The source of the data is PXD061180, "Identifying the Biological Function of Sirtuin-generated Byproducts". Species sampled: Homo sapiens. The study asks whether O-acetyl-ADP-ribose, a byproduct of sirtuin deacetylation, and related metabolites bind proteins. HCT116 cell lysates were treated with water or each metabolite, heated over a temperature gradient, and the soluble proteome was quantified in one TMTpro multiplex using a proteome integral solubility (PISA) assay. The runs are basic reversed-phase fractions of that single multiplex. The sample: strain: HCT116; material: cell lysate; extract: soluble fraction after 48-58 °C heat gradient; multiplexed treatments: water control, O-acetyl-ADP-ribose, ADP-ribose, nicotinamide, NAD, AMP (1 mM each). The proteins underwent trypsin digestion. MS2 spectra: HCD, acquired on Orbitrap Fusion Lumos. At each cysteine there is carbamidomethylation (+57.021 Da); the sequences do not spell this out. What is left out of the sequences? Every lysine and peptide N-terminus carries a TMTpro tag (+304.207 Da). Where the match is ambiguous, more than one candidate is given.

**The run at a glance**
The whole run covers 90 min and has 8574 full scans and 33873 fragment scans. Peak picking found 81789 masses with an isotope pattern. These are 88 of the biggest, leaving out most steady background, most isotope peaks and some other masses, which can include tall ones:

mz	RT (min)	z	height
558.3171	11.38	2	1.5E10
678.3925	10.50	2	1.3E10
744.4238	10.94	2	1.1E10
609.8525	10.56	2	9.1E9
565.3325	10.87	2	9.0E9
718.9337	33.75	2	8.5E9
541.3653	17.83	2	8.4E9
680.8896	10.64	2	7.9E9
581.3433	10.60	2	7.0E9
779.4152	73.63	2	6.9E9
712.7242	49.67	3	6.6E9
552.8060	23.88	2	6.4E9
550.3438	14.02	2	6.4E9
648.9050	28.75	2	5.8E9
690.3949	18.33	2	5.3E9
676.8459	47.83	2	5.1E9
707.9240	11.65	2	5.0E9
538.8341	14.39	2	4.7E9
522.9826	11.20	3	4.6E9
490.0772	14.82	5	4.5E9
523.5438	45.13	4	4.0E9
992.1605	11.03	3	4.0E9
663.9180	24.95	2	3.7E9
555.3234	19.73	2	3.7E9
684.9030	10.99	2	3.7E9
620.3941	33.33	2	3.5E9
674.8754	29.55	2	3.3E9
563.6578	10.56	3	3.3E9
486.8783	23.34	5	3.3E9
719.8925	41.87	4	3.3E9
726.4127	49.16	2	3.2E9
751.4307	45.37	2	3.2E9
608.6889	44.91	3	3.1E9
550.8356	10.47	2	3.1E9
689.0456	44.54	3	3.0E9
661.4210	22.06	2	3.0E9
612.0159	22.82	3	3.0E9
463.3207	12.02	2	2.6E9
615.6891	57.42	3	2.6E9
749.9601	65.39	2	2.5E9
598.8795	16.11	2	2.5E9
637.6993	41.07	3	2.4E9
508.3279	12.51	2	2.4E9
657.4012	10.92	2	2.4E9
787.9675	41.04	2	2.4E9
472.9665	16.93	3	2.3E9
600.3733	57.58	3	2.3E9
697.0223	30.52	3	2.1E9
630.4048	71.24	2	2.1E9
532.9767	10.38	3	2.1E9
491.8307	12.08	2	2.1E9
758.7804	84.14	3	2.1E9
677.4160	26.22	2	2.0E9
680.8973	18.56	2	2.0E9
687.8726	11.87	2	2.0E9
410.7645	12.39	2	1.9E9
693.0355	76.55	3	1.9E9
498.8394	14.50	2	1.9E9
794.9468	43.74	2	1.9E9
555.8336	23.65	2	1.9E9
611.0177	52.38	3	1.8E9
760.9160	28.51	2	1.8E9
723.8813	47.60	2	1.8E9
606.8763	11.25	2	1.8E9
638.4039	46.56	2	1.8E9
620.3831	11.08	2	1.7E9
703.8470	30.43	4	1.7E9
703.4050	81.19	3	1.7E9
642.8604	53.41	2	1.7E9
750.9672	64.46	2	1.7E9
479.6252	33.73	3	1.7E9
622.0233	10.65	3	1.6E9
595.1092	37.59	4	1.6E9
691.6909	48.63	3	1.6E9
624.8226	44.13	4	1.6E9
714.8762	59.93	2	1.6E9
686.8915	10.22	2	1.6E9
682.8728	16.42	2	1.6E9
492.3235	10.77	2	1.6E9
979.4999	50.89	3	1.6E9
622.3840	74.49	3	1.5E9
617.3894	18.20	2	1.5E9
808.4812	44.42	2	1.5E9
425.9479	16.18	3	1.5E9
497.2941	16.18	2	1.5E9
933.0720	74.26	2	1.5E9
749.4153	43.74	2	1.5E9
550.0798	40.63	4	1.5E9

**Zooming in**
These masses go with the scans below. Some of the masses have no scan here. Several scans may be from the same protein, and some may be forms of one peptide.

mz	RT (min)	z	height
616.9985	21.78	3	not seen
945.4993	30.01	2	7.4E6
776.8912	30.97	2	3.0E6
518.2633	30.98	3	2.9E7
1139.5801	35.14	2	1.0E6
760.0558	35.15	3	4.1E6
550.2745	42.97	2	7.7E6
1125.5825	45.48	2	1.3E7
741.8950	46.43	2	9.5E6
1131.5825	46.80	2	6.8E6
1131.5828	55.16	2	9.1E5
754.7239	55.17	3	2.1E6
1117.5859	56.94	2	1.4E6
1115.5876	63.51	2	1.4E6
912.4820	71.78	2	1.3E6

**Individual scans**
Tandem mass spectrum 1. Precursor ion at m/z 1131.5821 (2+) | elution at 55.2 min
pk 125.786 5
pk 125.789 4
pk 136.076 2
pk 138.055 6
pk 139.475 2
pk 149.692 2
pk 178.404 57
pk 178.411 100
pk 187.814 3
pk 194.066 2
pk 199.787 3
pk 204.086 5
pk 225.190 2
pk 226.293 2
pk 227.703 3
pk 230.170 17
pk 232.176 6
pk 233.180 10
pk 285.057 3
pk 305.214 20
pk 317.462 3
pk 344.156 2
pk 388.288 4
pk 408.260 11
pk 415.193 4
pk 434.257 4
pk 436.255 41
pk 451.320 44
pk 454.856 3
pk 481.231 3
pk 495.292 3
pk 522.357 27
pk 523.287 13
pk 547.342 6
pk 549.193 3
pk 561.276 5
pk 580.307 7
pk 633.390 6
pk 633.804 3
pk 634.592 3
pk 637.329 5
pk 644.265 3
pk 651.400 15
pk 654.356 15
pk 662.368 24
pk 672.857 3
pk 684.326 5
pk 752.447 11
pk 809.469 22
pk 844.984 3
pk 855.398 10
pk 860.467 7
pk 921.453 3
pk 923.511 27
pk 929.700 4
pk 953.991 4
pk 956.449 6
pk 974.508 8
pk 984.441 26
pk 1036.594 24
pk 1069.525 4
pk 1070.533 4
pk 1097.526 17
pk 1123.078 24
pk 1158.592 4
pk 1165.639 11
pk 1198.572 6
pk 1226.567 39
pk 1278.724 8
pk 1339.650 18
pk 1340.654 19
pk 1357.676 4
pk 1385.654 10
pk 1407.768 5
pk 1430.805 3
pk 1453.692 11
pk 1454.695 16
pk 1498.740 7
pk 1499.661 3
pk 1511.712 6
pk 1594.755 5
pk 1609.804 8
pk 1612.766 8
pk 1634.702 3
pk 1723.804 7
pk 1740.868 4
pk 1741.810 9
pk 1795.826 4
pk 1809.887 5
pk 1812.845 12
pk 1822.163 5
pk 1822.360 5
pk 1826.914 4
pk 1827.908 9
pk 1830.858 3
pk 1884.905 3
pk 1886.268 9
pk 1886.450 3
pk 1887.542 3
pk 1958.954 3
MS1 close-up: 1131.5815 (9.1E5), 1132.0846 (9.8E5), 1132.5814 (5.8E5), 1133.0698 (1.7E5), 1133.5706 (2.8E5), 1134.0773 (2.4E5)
Interpretation: MSGGW[+31.9898]ELELNGTEAK, 0.90
Explained peaks: 451.320 y(1), 522.357 y(2), 651.400 y(3), 752.447 y(4), 809.469 y(5), 923.511 y(6), 1036.594 y(7), 1165.639 y(8), 1278.724 y(9), 1407.768 y(10), 1826.914 y(14), 436.255 b(1), 523.287 b(2), 580.307 b(3), 637.329 b(4), 855.398 b(5), 984.441 b(6), 1097.526 b(7), 1226.567 b(8), 1339.650 b(9), 1453.692 b(10), 633.390 y(3)-H2O, 1809.887 y(14)-NH3, 408.260 a(1), 495.292 a(2), 956.449 a(6), 1069.525 a(7), 1198.572 a(8), 1123.078 prec-NH3 2+, 305.214 intact tag, 1070.533 a(7) 13C, 1340.654 b(9) 13C, 1454.695 b(10) 13C, 1827.908 y(14) 13C

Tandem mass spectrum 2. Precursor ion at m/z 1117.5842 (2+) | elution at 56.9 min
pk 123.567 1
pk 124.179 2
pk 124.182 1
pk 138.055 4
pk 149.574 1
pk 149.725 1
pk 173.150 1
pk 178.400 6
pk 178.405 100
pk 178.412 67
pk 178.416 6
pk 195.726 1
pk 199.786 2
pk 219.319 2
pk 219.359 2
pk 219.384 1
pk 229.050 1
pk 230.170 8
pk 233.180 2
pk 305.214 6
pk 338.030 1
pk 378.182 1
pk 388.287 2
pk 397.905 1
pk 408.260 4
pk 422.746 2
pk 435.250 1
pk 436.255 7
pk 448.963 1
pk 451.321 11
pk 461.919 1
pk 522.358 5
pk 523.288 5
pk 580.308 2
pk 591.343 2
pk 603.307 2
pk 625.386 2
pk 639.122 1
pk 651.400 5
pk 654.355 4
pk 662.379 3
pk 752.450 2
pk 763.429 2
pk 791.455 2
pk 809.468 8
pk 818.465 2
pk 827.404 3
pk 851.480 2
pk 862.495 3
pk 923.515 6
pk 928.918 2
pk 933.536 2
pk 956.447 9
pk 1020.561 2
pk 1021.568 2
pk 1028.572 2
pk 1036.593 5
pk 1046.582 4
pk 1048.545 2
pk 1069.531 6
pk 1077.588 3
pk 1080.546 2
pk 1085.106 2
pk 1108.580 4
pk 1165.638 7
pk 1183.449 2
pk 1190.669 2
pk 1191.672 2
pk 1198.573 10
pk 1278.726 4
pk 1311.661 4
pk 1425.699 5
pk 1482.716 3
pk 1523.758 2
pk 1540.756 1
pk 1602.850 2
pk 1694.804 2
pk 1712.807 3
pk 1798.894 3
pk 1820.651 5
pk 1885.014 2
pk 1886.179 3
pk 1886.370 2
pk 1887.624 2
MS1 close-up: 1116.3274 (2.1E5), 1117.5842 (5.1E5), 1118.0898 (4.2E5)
Against scan 1, this peptide measures about 28.00 Da lighter. Recurring here: scan 1's y(2), y(3), y(4), y(5), y(6), y(7), y(8) and y(9). Shifted by that mass: scan 1's b(5) to 827.404, b(6) to 956.447, b(7) to 1069.531, b(8) to 1198.573, b(9) to 1311.661.
Interpretation: MSGGW[+3.9949]ELELNGTEAK, 0.90
Explained peaks: 451.321 y(1), 522.358 y(2), 651.400 y(3), 752.450 y(4), 809.468 y(5), 923.515 y(6), 1036.593 y(7), 1165.638 y(8), 1278.726 y(9), 436.255 b(1), 523.288 b(2), 580.308 b(3), 827.404 b(5), 956.447 b(6), 1069.531 b(7), 1198.573 b(8), 1311.661 b(9), 1425.699 b(10), 1482.716 b(11), 1712.807 b(13), 791.455 y(5)-H2O, 1694.804 b(13)-H2O, 408.260 a(1), 1108.580 prec-H2O 2+, 305.214 intact tag

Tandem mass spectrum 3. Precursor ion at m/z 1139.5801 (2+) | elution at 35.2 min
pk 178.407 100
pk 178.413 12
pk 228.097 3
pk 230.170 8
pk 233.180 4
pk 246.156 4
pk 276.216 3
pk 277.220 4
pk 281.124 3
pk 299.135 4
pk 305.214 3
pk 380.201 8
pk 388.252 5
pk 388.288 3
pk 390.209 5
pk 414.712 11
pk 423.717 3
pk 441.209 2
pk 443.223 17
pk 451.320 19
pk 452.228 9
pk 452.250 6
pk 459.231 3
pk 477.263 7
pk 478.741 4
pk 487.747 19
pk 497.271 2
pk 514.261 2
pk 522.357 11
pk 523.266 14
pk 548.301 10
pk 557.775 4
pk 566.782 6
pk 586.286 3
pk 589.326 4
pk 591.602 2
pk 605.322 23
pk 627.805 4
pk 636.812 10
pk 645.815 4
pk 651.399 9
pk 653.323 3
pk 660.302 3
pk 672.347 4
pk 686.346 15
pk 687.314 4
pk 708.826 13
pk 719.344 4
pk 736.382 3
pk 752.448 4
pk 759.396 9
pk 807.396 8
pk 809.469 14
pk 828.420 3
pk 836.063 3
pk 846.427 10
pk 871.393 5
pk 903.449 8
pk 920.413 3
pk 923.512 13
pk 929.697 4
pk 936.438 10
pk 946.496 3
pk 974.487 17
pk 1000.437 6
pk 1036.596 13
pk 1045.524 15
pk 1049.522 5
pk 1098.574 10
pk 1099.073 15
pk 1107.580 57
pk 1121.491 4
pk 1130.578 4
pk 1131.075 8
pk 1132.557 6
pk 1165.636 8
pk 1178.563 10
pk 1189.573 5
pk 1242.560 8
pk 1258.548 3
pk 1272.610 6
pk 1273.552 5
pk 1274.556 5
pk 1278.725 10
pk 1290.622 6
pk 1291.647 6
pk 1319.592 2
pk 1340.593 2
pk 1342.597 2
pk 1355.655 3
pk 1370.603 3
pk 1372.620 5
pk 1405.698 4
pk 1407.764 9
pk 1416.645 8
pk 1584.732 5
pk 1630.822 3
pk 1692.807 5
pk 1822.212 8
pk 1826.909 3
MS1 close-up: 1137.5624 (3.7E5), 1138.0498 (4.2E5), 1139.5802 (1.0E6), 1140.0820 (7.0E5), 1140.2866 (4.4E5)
Against scan 1, this peptide measures about 16.00 Da heavier. Shared peaks include scan 1's y(4), y(5), y(6), y(7), y(8), y(9), y(10) and y(14). Shifted by that mass: scan 1's b(1) to 452.250, b(4) to 653.323, b(5) to 871.393, b(6) to 1000.437, b(8) to 1242.560.
Interpretation: M[+15.9949]SGGW[+31.9898]ELELNGTEAK, 0.90
Explained peaks: 451.320 y(1), 522.357 y(2), 651.399 y(3), 752.448 y(4), 809.469 y(5), 923.512 y(6), 1036.596 y(7), 1165.636 y(8), 1278.725 y(9), 1407.764 y(10), 1826.909 y(14), 452.250 b(1), 653.323 b(4), 871.393 b(5), 1000.437 b(6), 1242.560 b(8), 1355.655 b(9), 589.326 b(4)-CH4SO, 807.396 b(5)-CH4SO, 936.438 b(6)-CH4SO, 1049.522 b(7)-CH4SO, 1178.563 b(8)-CH4SO, 1291.647 b(9)-CH4SO, 1405.698 b(10)-CH4SO, 1692.807 b(13)-CH4SO, 1107.580 prec-CH4SO 2+, 1130.578 prec-H2O 2+, 1131.075 prec-NH3 2+, 305.214 intact tag

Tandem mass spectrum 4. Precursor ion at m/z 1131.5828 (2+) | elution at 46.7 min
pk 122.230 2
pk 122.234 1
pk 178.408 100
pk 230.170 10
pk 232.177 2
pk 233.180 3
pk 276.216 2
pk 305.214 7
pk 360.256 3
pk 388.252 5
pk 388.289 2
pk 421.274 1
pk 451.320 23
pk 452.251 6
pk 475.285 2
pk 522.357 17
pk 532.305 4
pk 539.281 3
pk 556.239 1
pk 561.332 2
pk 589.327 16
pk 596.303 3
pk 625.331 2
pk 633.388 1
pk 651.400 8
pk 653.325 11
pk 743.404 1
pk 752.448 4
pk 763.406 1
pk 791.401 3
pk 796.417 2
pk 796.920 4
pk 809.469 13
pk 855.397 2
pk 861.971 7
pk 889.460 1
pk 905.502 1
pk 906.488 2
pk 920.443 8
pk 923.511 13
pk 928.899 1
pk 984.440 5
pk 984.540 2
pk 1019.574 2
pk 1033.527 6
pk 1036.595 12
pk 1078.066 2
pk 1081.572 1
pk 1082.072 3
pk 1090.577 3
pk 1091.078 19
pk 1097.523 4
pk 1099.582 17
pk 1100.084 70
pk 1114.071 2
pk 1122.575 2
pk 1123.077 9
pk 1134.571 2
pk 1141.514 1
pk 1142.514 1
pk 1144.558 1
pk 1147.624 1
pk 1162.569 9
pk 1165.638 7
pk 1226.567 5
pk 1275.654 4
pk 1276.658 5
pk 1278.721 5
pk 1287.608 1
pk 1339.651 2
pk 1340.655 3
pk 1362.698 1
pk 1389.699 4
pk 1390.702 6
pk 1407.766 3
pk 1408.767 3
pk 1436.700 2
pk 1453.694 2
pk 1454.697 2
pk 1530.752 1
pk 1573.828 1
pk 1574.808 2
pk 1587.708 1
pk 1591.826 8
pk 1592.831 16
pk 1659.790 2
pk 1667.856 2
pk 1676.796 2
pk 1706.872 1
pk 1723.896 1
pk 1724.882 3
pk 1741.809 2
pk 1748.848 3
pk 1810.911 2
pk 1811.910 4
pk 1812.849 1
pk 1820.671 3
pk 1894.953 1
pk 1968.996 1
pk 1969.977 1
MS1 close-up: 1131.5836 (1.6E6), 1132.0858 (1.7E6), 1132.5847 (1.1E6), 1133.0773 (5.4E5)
Against scan 3, this peptide measures about 15.99 Da lighter. Recurring here: scan 3's y(3), y(4), y(5), y(6), y(7), y(8), y(9) and y(10). Shifted by that mass: scan 3's b(5) to 855.397, b(6) to 984.440, b(8) to 1226.567, b(9) to 1339.651, y(14) to 1810.911.
Interpretation: M[+15.9949]SGGW[+15.9949]ELELNGTEAK, 0.90
Explained peaks: 451.320 y(1), 522.357 y(2), 651.400 y(3), 752.448 y(4), 809.469 y(5), 923.511 y(6), 1036.595 y(7), 1165.638 y(8), 1278.721 y(9), 1407.766 y(10), 1723.896 y(13), 1810.911 y(14), 452.251 b(1), 539.281 b(2), 596.303 b(3), 653.325 b(4), 855.397 b(5), 984.440 b(6), 1097.523 b(7), 1226.567 b(8), 1339.651 b(9), 1453.694 b(10), 633.388 y(3)-H2O, 905.502 y(6)-H2O, 906.488 y(6)-NH3, 1019.574 y(7)-NH3, 1147.624 y(8)-H2O, 1591.826 y(11)-H2O, 796.417 y(11)-H2O 2+, 475.285 b(2)-CH4SO, 532.305 b(3)-CH4SO, 589.327 b(4)-CH4SO, 791.401 b(5)-CH4SO, 920.443 b(6)-CH4SO, 1033.527 b(7)-CH4SO, 1162.569 b(8)-CH4SO, 1275.654 b(9)-CH4SO, 1389.699 b(10)-CH4SO, 625.331 a(4), 1099.582 prec-CH4SO 2+, 1122.575 prec-H2O 2+, 1123.077 prec-NH3 2+, 305.214 intact tag, 796.920 y(11)-H2O 2+ 13C, 1276.658 b(9)-CH4SO 13C, 1340.655 b(9) 13C, 1390.702 b(10)-CH4SO 13C, 1408.767 y(10) 13C, 1454.697 b(10) 13C, 1592.831 y(11)-H2O 13C, 1811.910 y(14) 13C

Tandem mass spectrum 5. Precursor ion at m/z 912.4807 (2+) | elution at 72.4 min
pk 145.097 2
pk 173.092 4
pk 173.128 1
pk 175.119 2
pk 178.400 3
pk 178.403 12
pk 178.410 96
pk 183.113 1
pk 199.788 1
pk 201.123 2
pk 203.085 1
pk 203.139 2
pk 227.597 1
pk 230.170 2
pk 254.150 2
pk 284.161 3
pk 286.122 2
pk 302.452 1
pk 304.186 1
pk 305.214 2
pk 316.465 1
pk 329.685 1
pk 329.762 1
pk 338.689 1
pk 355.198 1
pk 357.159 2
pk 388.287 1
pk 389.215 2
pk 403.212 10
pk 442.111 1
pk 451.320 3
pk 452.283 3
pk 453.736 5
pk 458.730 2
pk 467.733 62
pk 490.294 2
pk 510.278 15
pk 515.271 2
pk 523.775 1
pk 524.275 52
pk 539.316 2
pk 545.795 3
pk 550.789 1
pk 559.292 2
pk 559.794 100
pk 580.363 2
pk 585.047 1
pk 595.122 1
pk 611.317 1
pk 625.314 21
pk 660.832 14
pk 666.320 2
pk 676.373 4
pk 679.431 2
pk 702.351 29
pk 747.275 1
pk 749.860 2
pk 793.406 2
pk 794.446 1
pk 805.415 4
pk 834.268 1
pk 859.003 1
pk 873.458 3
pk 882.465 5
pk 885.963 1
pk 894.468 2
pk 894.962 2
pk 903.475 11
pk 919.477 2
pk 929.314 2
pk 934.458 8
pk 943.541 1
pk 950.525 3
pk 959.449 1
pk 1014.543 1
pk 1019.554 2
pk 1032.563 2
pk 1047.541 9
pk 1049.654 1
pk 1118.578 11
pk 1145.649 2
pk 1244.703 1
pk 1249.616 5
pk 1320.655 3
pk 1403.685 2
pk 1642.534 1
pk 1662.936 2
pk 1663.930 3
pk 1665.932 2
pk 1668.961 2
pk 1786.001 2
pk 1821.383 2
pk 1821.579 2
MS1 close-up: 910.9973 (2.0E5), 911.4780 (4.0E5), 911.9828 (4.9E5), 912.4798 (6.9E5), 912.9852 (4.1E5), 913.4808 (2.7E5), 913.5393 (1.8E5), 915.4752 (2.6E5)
Interpretation: FSHEEIAMATVTAL, 0.99
Explained peaks: 203.139 y(2), 304.186 y(3), 452.283 b(1), 539.316 b(2), 676.373 b(3), 805.415 b(4), 934.458 b(5), 1047.541 b(6), 1118.578 b(7), 559.794 b(7) 2+, 1249.616 b(8), 625.314 b(8) 2+, 1320.655 b(9), 660.832 b(9) 2+, 550.789 b(7)-H2O 2+, 1403.685 b(10)-H2O, 702.351 b(10)-H2O 2+, 1019.554 a(6), 903.475 prec-H2O 2+, 305.214 intact tag

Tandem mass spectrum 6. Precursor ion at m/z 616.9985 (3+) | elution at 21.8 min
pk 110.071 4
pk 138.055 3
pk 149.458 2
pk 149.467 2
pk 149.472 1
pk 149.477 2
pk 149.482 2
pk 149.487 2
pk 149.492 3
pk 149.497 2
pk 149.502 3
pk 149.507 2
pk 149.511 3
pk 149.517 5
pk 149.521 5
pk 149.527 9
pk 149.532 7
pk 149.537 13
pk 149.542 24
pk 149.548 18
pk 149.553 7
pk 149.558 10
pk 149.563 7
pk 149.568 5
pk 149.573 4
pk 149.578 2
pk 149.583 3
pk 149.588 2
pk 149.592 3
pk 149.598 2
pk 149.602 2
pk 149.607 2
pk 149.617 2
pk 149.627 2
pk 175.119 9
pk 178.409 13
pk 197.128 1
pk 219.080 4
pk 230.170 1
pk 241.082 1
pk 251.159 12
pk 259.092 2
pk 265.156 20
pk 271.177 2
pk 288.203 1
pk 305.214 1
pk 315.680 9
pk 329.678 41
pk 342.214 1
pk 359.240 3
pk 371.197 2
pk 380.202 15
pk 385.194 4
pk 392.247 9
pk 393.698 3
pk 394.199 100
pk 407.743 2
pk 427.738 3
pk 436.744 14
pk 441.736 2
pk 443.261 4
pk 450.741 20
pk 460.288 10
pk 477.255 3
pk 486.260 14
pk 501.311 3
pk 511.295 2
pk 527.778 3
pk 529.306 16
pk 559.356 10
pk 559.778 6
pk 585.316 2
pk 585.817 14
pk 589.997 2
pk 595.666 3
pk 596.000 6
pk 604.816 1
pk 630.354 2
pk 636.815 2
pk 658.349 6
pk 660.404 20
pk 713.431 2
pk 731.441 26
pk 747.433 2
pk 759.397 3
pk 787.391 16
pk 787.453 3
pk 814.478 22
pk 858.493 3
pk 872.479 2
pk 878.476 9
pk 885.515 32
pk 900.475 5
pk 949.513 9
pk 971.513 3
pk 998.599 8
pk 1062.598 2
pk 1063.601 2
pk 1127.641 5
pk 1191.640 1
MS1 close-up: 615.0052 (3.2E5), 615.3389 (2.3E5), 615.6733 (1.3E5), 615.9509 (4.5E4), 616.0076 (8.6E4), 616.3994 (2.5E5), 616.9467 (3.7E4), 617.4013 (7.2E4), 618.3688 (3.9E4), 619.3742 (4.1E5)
Interpretation: SHEEIAM[+15.9949]ATVTALR, 0.99
Explained peaks: 175.119 y(1), 288.203 y(2), 359.240 y(3), 460.288 y(4), 559.356 y(5), 660.404 y(6), 731.441 y(7), 878.476 y(8), 949.513 y(9), 1062.598 y(10), 1191.640 y(11), 392.247 b(1), 529.306 b(2), 265.156 b(2) 2+, 658.349 b(3), 329.678 b(3) 2+, 787.391 b(4), 394.199 b(4) 2+, 900.475 b(5), 450.741 b(5) 2+, 971.513 b(6), 486.260 b(6) 2+, 559.778 b(7) 2+, 271.177 y(2)-NH3, 342.214 y(3)-NH3, 443.261 y(4)-NH3, 713.431 y(7)-H2O, 814.478 y(8)-CH4SO, 885.515 y(9)-CH4SO, 998.599 y(10)-CH4SO, 1127.641 y(11)-CH4SO, 511.295 b(2)-H2O, 385.194 b(4)-H2O 2+, 441.736 b(5)-H2O 2+, 477.255 b(6)-H2O 2+, 636.815 b(9)-H2O 2+, 501.311 a(2), 630.354 a(3), 759.397 a(4), 872.479 a(5), 595.666 prec-CH4SO 3+, 219.080 internal-AM[+15.9949], 241.082 internal-EE-H2O, 259.092 internal-EE, 110.071 immonium H, 305.214 intact tag, 596.000 prec-CH4SO 3+ 13C, 1063.601 y(10) 13C

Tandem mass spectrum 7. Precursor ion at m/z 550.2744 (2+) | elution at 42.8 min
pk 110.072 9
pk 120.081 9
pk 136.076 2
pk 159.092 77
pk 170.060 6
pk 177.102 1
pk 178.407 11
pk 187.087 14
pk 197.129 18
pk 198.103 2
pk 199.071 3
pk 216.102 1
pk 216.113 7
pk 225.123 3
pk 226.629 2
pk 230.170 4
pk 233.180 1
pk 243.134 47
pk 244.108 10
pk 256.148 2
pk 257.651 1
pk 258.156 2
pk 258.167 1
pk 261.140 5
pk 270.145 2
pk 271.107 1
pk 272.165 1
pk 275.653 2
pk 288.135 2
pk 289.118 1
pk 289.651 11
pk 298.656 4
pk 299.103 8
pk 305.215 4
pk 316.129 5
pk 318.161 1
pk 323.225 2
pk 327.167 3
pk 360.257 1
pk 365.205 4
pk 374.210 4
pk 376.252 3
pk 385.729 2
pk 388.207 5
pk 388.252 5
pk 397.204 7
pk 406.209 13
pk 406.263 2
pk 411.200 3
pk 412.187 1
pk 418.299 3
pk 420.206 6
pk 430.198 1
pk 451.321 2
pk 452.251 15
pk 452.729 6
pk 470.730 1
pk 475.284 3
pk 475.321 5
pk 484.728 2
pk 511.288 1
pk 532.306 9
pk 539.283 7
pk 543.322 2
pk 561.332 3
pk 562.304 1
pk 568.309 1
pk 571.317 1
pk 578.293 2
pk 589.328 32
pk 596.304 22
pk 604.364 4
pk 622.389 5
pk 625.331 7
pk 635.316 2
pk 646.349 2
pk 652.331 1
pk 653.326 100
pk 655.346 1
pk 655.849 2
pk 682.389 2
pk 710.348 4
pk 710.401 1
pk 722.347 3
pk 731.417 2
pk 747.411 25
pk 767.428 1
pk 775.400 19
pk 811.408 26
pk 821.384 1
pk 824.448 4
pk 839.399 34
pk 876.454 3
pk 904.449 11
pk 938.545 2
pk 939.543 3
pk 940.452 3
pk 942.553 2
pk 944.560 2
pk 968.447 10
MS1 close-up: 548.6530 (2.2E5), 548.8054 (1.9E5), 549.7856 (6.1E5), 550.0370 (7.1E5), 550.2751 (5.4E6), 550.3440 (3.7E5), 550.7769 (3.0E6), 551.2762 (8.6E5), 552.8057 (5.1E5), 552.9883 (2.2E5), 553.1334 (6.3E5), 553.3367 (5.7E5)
Relative to scan 4, this peptide measures about 1162.62 Da lighter. Recurring here: that scan's b(1), b(2), b(3) and b(4).
Interpretation: M[+15.9949]SGGWEL, 0.99
Explained peaks: 452.251 b(1), 539.283 b(2), 596.304 b(3), 653.326 b(4), 839.399 b(5), 968.447 b(6), 243.134 y(2)-H2O, 475.284 b(2)-CH4SO, 532.306 b(3)-CH4SO, 578.293 b(3)-H2O, 589.328 b(4)-CH4SO, 635.316 b(4)-H2O, 904.449 b(6)-CH4SO, 511.288 a(2), 568.309 a(3), 625.331 a(4), 811.408 a(5), 940.452 a(6), 216.113 internal-GW-CO, 244.108 internal-GW, 288.135 internal-WE-CO, 316.129 internal-WE, 159.092 immonium W, 305.215 intact tag

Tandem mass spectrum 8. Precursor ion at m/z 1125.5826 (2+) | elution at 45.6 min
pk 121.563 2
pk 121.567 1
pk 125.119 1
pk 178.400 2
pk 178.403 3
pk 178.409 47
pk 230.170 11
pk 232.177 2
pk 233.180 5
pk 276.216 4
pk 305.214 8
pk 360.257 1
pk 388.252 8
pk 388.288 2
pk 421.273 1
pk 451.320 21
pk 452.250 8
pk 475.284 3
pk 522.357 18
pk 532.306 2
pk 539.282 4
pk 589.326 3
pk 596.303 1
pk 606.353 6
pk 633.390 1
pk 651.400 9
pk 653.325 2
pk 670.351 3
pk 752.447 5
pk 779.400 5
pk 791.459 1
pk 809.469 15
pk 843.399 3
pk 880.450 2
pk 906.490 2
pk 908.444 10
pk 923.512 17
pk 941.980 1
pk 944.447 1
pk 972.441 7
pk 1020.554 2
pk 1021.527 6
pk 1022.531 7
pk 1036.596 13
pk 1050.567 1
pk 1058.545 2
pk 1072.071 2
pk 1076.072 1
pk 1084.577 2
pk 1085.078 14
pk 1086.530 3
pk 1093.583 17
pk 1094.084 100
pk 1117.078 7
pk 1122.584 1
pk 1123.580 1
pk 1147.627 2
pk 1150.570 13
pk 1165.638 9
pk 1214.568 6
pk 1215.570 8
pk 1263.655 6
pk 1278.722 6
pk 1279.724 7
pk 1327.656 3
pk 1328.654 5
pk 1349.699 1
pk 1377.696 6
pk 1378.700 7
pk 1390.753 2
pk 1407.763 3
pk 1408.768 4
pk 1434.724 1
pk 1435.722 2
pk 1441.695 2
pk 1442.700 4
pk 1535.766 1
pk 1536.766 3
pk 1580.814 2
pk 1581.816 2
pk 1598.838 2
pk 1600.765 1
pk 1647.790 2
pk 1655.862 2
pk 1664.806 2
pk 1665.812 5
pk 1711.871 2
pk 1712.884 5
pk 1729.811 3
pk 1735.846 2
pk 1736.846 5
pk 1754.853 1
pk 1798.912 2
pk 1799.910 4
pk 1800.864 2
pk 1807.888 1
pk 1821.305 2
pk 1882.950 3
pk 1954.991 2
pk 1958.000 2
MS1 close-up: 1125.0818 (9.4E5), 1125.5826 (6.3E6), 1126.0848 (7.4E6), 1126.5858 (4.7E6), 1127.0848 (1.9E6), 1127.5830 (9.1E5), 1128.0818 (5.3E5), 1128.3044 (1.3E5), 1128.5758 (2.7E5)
Compared with scan 4, the neutral mass is about 12.00 Da lighter. Shared peaks include scan 4's y(3), y(4), y(5), y(6), y(7), y(8), y(9) and y(10). Moved by the same mass: that scan's b(5) to 843.399, b(6) to 972.441, b(8) to 1214.568, b(9) to 1327.656, b(10) to 1441.695.
Interpretation: M[+15.9949]SGGW[+3.9949]ELELNGTEAK, 0.90
Explained peaks: 451.320 y(1), 522.357 y(2), 651.400 y(3), 752.447 y(4), 809.469 y(5), 923.512 y(6), 1036.596 y(7), 1165.638 y(8), 1278.722 y(9), 1407.763 y(10), 1711.871 y(13), 1798.912 y(14), 452.250 b(1), 539.282 b(2), 596.303 b(3), 653.325 b(4), 843.399 b(5), 972.441 b(6), 1214.568 b(8), 1327.656 b(9), 1441.695 b(10), 633.390 y(3)-H2O, 791.459 y(5)-H2O, 906.490 y(6)-NH3, 1147.627 y(8)-H2O, 1580.814 y(11)-NH3, 475.284 b(2)-CH4SO, 532.306 b(3)-CH4SO, 589.326 b(4)-CH4SO, 779.400 b(5)-CH4SO, 908.444 b(6)-CH4SO, 1021.527 b(7)-CH4SO, 1150.570 b(8)-CH4SO, 1263.655 b(9)-CH4SO, 1377.696 b(10)-CH4SO, 1434.724 b(11)-CH4SO, 1535.766 b(12)-CH4SO, 1664.806 b(13)-CH4SO, 1735.846 b(14)-CH4SO, 944.447 a(6), 1093.583 prec-CH4SO 2+, 1117.078 prec-NH3 2+, 305.214 intact tag, 1022.531 b(7)-CH4SO 13C, 1215.570 b(8) 13C, 1279.724 y(9) 13C, 1378.700 b(10)-CH4SO 13C, 1408.768 y(10) 13C, 1435.722 b(11)-CH4SO 13C, 1581.816 y(11)-NH3 13C, 1799.910 y(14) 13C

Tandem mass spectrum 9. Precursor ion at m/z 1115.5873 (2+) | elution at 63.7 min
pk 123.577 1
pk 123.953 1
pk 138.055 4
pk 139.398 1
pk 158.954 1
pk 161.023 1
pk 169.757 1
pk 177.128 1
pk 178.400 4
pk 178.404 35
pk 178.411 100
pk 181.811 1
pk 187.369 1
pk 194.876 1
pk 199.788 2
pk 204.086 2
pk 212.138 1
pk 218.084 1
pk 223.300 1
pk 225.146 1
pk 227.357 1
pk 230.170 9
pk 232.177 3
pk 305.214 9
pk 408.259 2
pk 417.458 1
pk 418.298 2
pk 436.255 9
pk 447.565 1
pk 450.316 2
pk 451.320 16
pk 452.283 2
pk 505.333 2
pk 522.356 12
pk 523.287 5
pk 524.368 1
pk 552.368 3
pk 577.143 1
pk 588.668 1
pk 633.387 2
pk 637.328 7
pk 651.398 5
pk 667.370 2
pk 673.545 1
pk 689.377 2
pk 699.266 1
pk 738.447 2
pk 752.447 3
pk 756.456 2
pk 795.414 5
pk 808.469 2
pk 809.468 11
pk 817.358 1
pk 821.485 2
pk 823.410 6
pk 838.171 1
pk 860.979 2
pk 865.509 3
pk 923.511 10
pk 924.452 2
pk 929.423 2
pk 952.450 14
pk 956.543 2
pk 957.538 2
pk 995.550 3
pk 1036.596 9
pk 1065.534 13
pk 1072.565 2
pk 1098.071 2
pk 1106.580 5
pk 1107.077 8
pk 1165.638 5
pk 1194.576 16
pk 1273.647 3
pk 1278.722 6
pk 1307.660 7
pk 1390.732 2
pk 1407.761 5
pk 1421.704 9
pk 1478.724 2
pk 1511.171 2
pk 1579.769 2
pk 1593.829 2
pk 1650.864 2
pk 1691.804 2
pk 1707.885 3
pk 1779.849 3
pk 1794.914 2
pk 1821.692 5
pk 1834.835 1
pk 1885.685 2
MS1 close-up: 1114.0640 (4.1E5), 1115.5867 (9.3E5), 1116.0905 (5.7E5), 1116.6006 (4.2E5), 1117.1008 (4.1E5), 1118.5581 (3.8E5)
Compared with scan 2, this peptide measures about 3.99 Da lighter. Shared peaks include that scan's y(2), y(3), y(4), y(5), y(6), y(7), y(8) and y(9). Moved by the same mass: scan 2's b(5) to 823.410, b(6) to 952.450, b(7) to 1065.534, b(8) to 1194.576, b(9) to 1307.660.
Interpretation: MSGGWELELNGTEAK, 0.99
Explained peaks: 451.320 y(1), 522.356 y(2), 651.398 y(3), 752.447 y(4), 809.468 y(5), 923.511 y(6), 1036.596 y(7), 1165.638 y(8), 1278.722 y(9), 1407.761 y(10), 1593.829 y(11), 1650.864 y(12), 1707.885 y(13), 1794.914 y(14), 436.255 b(1), 523.287 b(2), 637.328 b(4), 823.410 b(5), 952.450 b(6), 1065.534 b(7), 1194.576 b(8), 1307.660 b(9), 1421.704 b(10), 1478.724 b(11), 1579.769 b(12), 1779.849 b(14), 505.333 y(2)-NH3, 633.387 y(3)-H2O, 1390.732 y(10)-NH3, 408.259 a(1), 795.414 a(5), 924.452 a(6), 1106.580 prec-H2O 2+, 1107.077 prec-NH3 2+, 305.214 intact tag

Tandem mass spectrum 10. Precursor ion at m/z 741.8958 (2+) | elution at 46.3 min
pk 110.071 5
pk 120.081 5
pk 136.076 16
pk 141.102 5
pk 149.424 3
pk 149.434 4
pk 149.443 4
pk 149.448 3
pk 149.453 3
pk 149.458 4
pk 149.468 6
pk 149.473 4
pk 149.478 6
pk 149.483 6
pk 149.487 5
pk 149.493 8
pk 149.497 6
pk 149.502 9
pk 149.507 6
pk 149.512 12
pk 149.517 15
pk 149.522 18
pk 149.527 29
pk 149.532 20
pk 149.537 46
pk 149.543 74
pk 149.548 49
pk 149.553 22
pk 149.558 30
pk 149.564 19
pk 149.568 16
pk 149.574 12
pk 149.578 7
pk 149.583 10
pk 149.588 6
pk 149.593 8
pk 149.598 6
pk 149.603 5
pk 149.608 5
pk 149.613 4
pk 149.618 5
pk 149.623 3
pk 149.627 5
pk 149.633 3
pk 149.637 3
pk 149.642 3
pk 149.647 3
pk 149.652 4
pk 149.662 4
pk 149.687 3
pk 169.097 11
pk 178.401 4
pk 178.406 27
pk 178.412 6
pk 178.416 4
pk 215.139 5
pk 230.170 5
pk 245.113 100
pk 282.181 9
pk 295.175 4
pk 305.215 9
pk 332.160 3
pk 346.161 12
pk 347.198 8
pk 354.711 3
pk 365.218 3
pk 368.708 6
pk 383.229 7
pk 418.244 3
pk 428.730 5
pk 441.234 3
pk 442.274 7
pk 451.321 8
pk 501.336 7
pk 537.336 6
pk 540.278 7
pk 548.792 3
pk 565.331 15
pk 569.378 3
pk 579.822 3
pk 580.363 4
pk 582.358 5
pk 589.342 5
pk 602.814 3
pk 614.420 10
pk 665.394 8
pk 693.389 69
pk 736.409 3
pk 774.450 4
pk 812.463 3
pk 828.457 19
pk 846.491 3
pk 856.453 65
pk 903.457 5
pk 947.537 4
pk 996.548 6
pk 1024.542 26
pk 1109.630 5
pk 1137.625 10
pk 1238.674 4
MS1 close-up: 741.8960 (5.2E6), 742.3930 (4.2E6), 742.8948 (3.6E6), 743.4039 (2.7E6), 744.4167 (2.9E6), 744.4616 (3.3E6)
Interpretation: PYQYPALTPE, 0.98
Explained peaks: 245.113 y(2), 346.161 y(3), 565.331 b(2), 693.389 b(3), 856.453 b(4), 1024.542 b(6), 1137.625 b(7), 1238.674 b(8), 441.234 y(4)-H2O, 537.336 a(2), 665.394 a(3), 828.457 a(4), 996.548 a(6), 1109.630 a(7), 282.181 internal-PAL, 332.160 internal-YPA, 383.229 internal-PALT, 136.076 immonium Y, 305.215 intact tag

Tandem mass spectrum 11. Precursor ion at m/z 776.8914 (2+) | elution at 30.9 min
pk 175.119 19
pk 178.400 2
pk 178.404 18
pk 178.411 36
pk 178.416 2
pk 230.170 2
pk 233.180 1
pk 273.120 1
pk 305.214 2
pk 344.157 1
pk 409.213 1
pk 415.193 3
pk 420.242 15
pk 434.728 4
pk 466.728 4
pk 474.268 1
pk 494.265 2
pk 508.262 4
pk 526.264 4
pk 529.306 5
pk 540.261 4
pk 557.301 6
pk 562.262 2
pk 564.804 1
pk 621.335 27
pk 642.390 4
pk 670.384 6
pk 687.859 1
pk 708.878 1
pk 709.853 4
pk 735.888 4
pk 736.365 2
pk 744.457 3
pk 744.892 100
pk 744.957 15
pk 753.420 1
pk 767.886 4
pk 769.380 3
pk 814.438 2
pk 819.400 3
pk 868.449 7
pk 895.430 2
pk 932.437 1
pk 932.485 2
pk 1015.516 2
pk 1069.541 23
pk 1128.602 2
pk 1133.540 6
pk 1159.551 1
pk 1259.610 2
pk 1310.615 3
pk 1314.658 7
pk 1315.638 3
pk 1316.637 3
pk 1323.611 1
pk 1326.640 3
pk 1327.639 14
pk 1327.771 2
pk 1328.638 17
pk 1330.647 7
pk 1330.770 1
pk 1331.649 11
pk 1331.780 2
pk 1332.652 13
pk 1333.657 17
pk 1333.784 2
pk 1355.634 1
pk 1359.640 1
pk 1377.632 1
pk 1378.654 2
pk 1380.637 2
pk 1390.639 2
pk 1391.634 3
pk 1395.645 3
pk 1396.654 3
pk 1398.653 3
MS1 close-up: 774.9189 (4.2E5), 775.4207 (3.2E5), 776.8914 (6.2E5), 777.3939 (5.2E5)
Interpretation: DHLM[+15.9949]DFLADR, 0.99
Explained peaks: 175.119 y(1), 474.268 y(4), 621.335 y(5), 736.365 y(6), 1133.540 y(9), 420.242 b(1), 557.301 b(2), 670.384 b(3), 466.728 b(5) 2+, 540.261 b(6) 2+, 1378.654 b(9), 273.120 y(2)-NH3, 344.157 y(3)-NH3, 819.400 y(7)-CH4SO, 932.485 y(8)-CH4SO, 1069.541 y(9)-CH4SO, 753.420 b(4)-CH4SO, 868.449 b(5)-CH4SO, 1015.516 b(6)-CH4SO, 1128.602 b(7)-CH4SO, 1314.658 b(9)-CH4SO, 529.306 a(2), 642.390 a(3), 744.892 prec-CH4SO 2+, 767.886 prec-H2O 2+, 305.214 intact tag

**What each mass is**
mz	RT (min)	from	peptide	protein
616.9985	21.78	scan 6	SHEEIAM[+15.9949]ATVTALR	ALDOA
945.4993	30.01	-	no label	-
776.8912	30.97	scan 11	DHLM[+15.9949]DFLADR	C1QBP
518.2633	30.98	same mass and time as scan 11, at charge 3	DHLM[+15.9949]DFLADR	C1QBP
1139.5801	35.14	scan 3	M[+15.9949]SGGW[+31.9898]ELELNGTEAK	C1QBP
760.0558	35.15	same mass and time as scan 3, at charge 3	M[+15.9949]SGGW[+31.9898]ELELNGTEAK	C1QBP
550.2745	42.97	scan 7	M[+15.9949]SGGWEL	C1QBP
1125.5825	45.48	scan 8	M[+15.9949]SGGW[+3.9949]ELELNGTEAK	C1QBP
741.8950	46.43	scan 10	PYQYPALTPE	ALDOA
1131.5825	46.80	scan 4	M[+15.9949]SGGW[+15.9949]ELELNGTEAK	C1QBP
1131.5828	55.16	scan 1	MSGGW[+31.9898]ELELNGTEAK	C1QBP
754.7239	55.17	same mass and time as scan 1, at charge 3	MSGGW[+31.9898]ELELNGTEAK	C1QBP
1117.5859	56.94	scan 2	MSGGW[+3.9949]ELELNGTEAK	C1QBP
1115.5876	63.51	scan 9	MSGGWELELNGTEAK	C1QBP
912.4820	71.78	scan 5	FSHEEIAMATVTAL	ALDOA

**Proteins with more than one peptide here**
- Scans 1, 2, 3, 4, 7, 8, 9 and 11: 3 peptides of Complement component 1 Q subcomponent-binding protein, mitochondrial (C1QBP, Q07021). These scans cover residues 105-119 and 237-246 of its 282 residues.
- Scans 5, 6 and 10: 3 peptides of Fructose-bisphosphate aldolase A (ALDOA, P04075). These scans cover residues 2-11 and 244-258 of its 364 residues.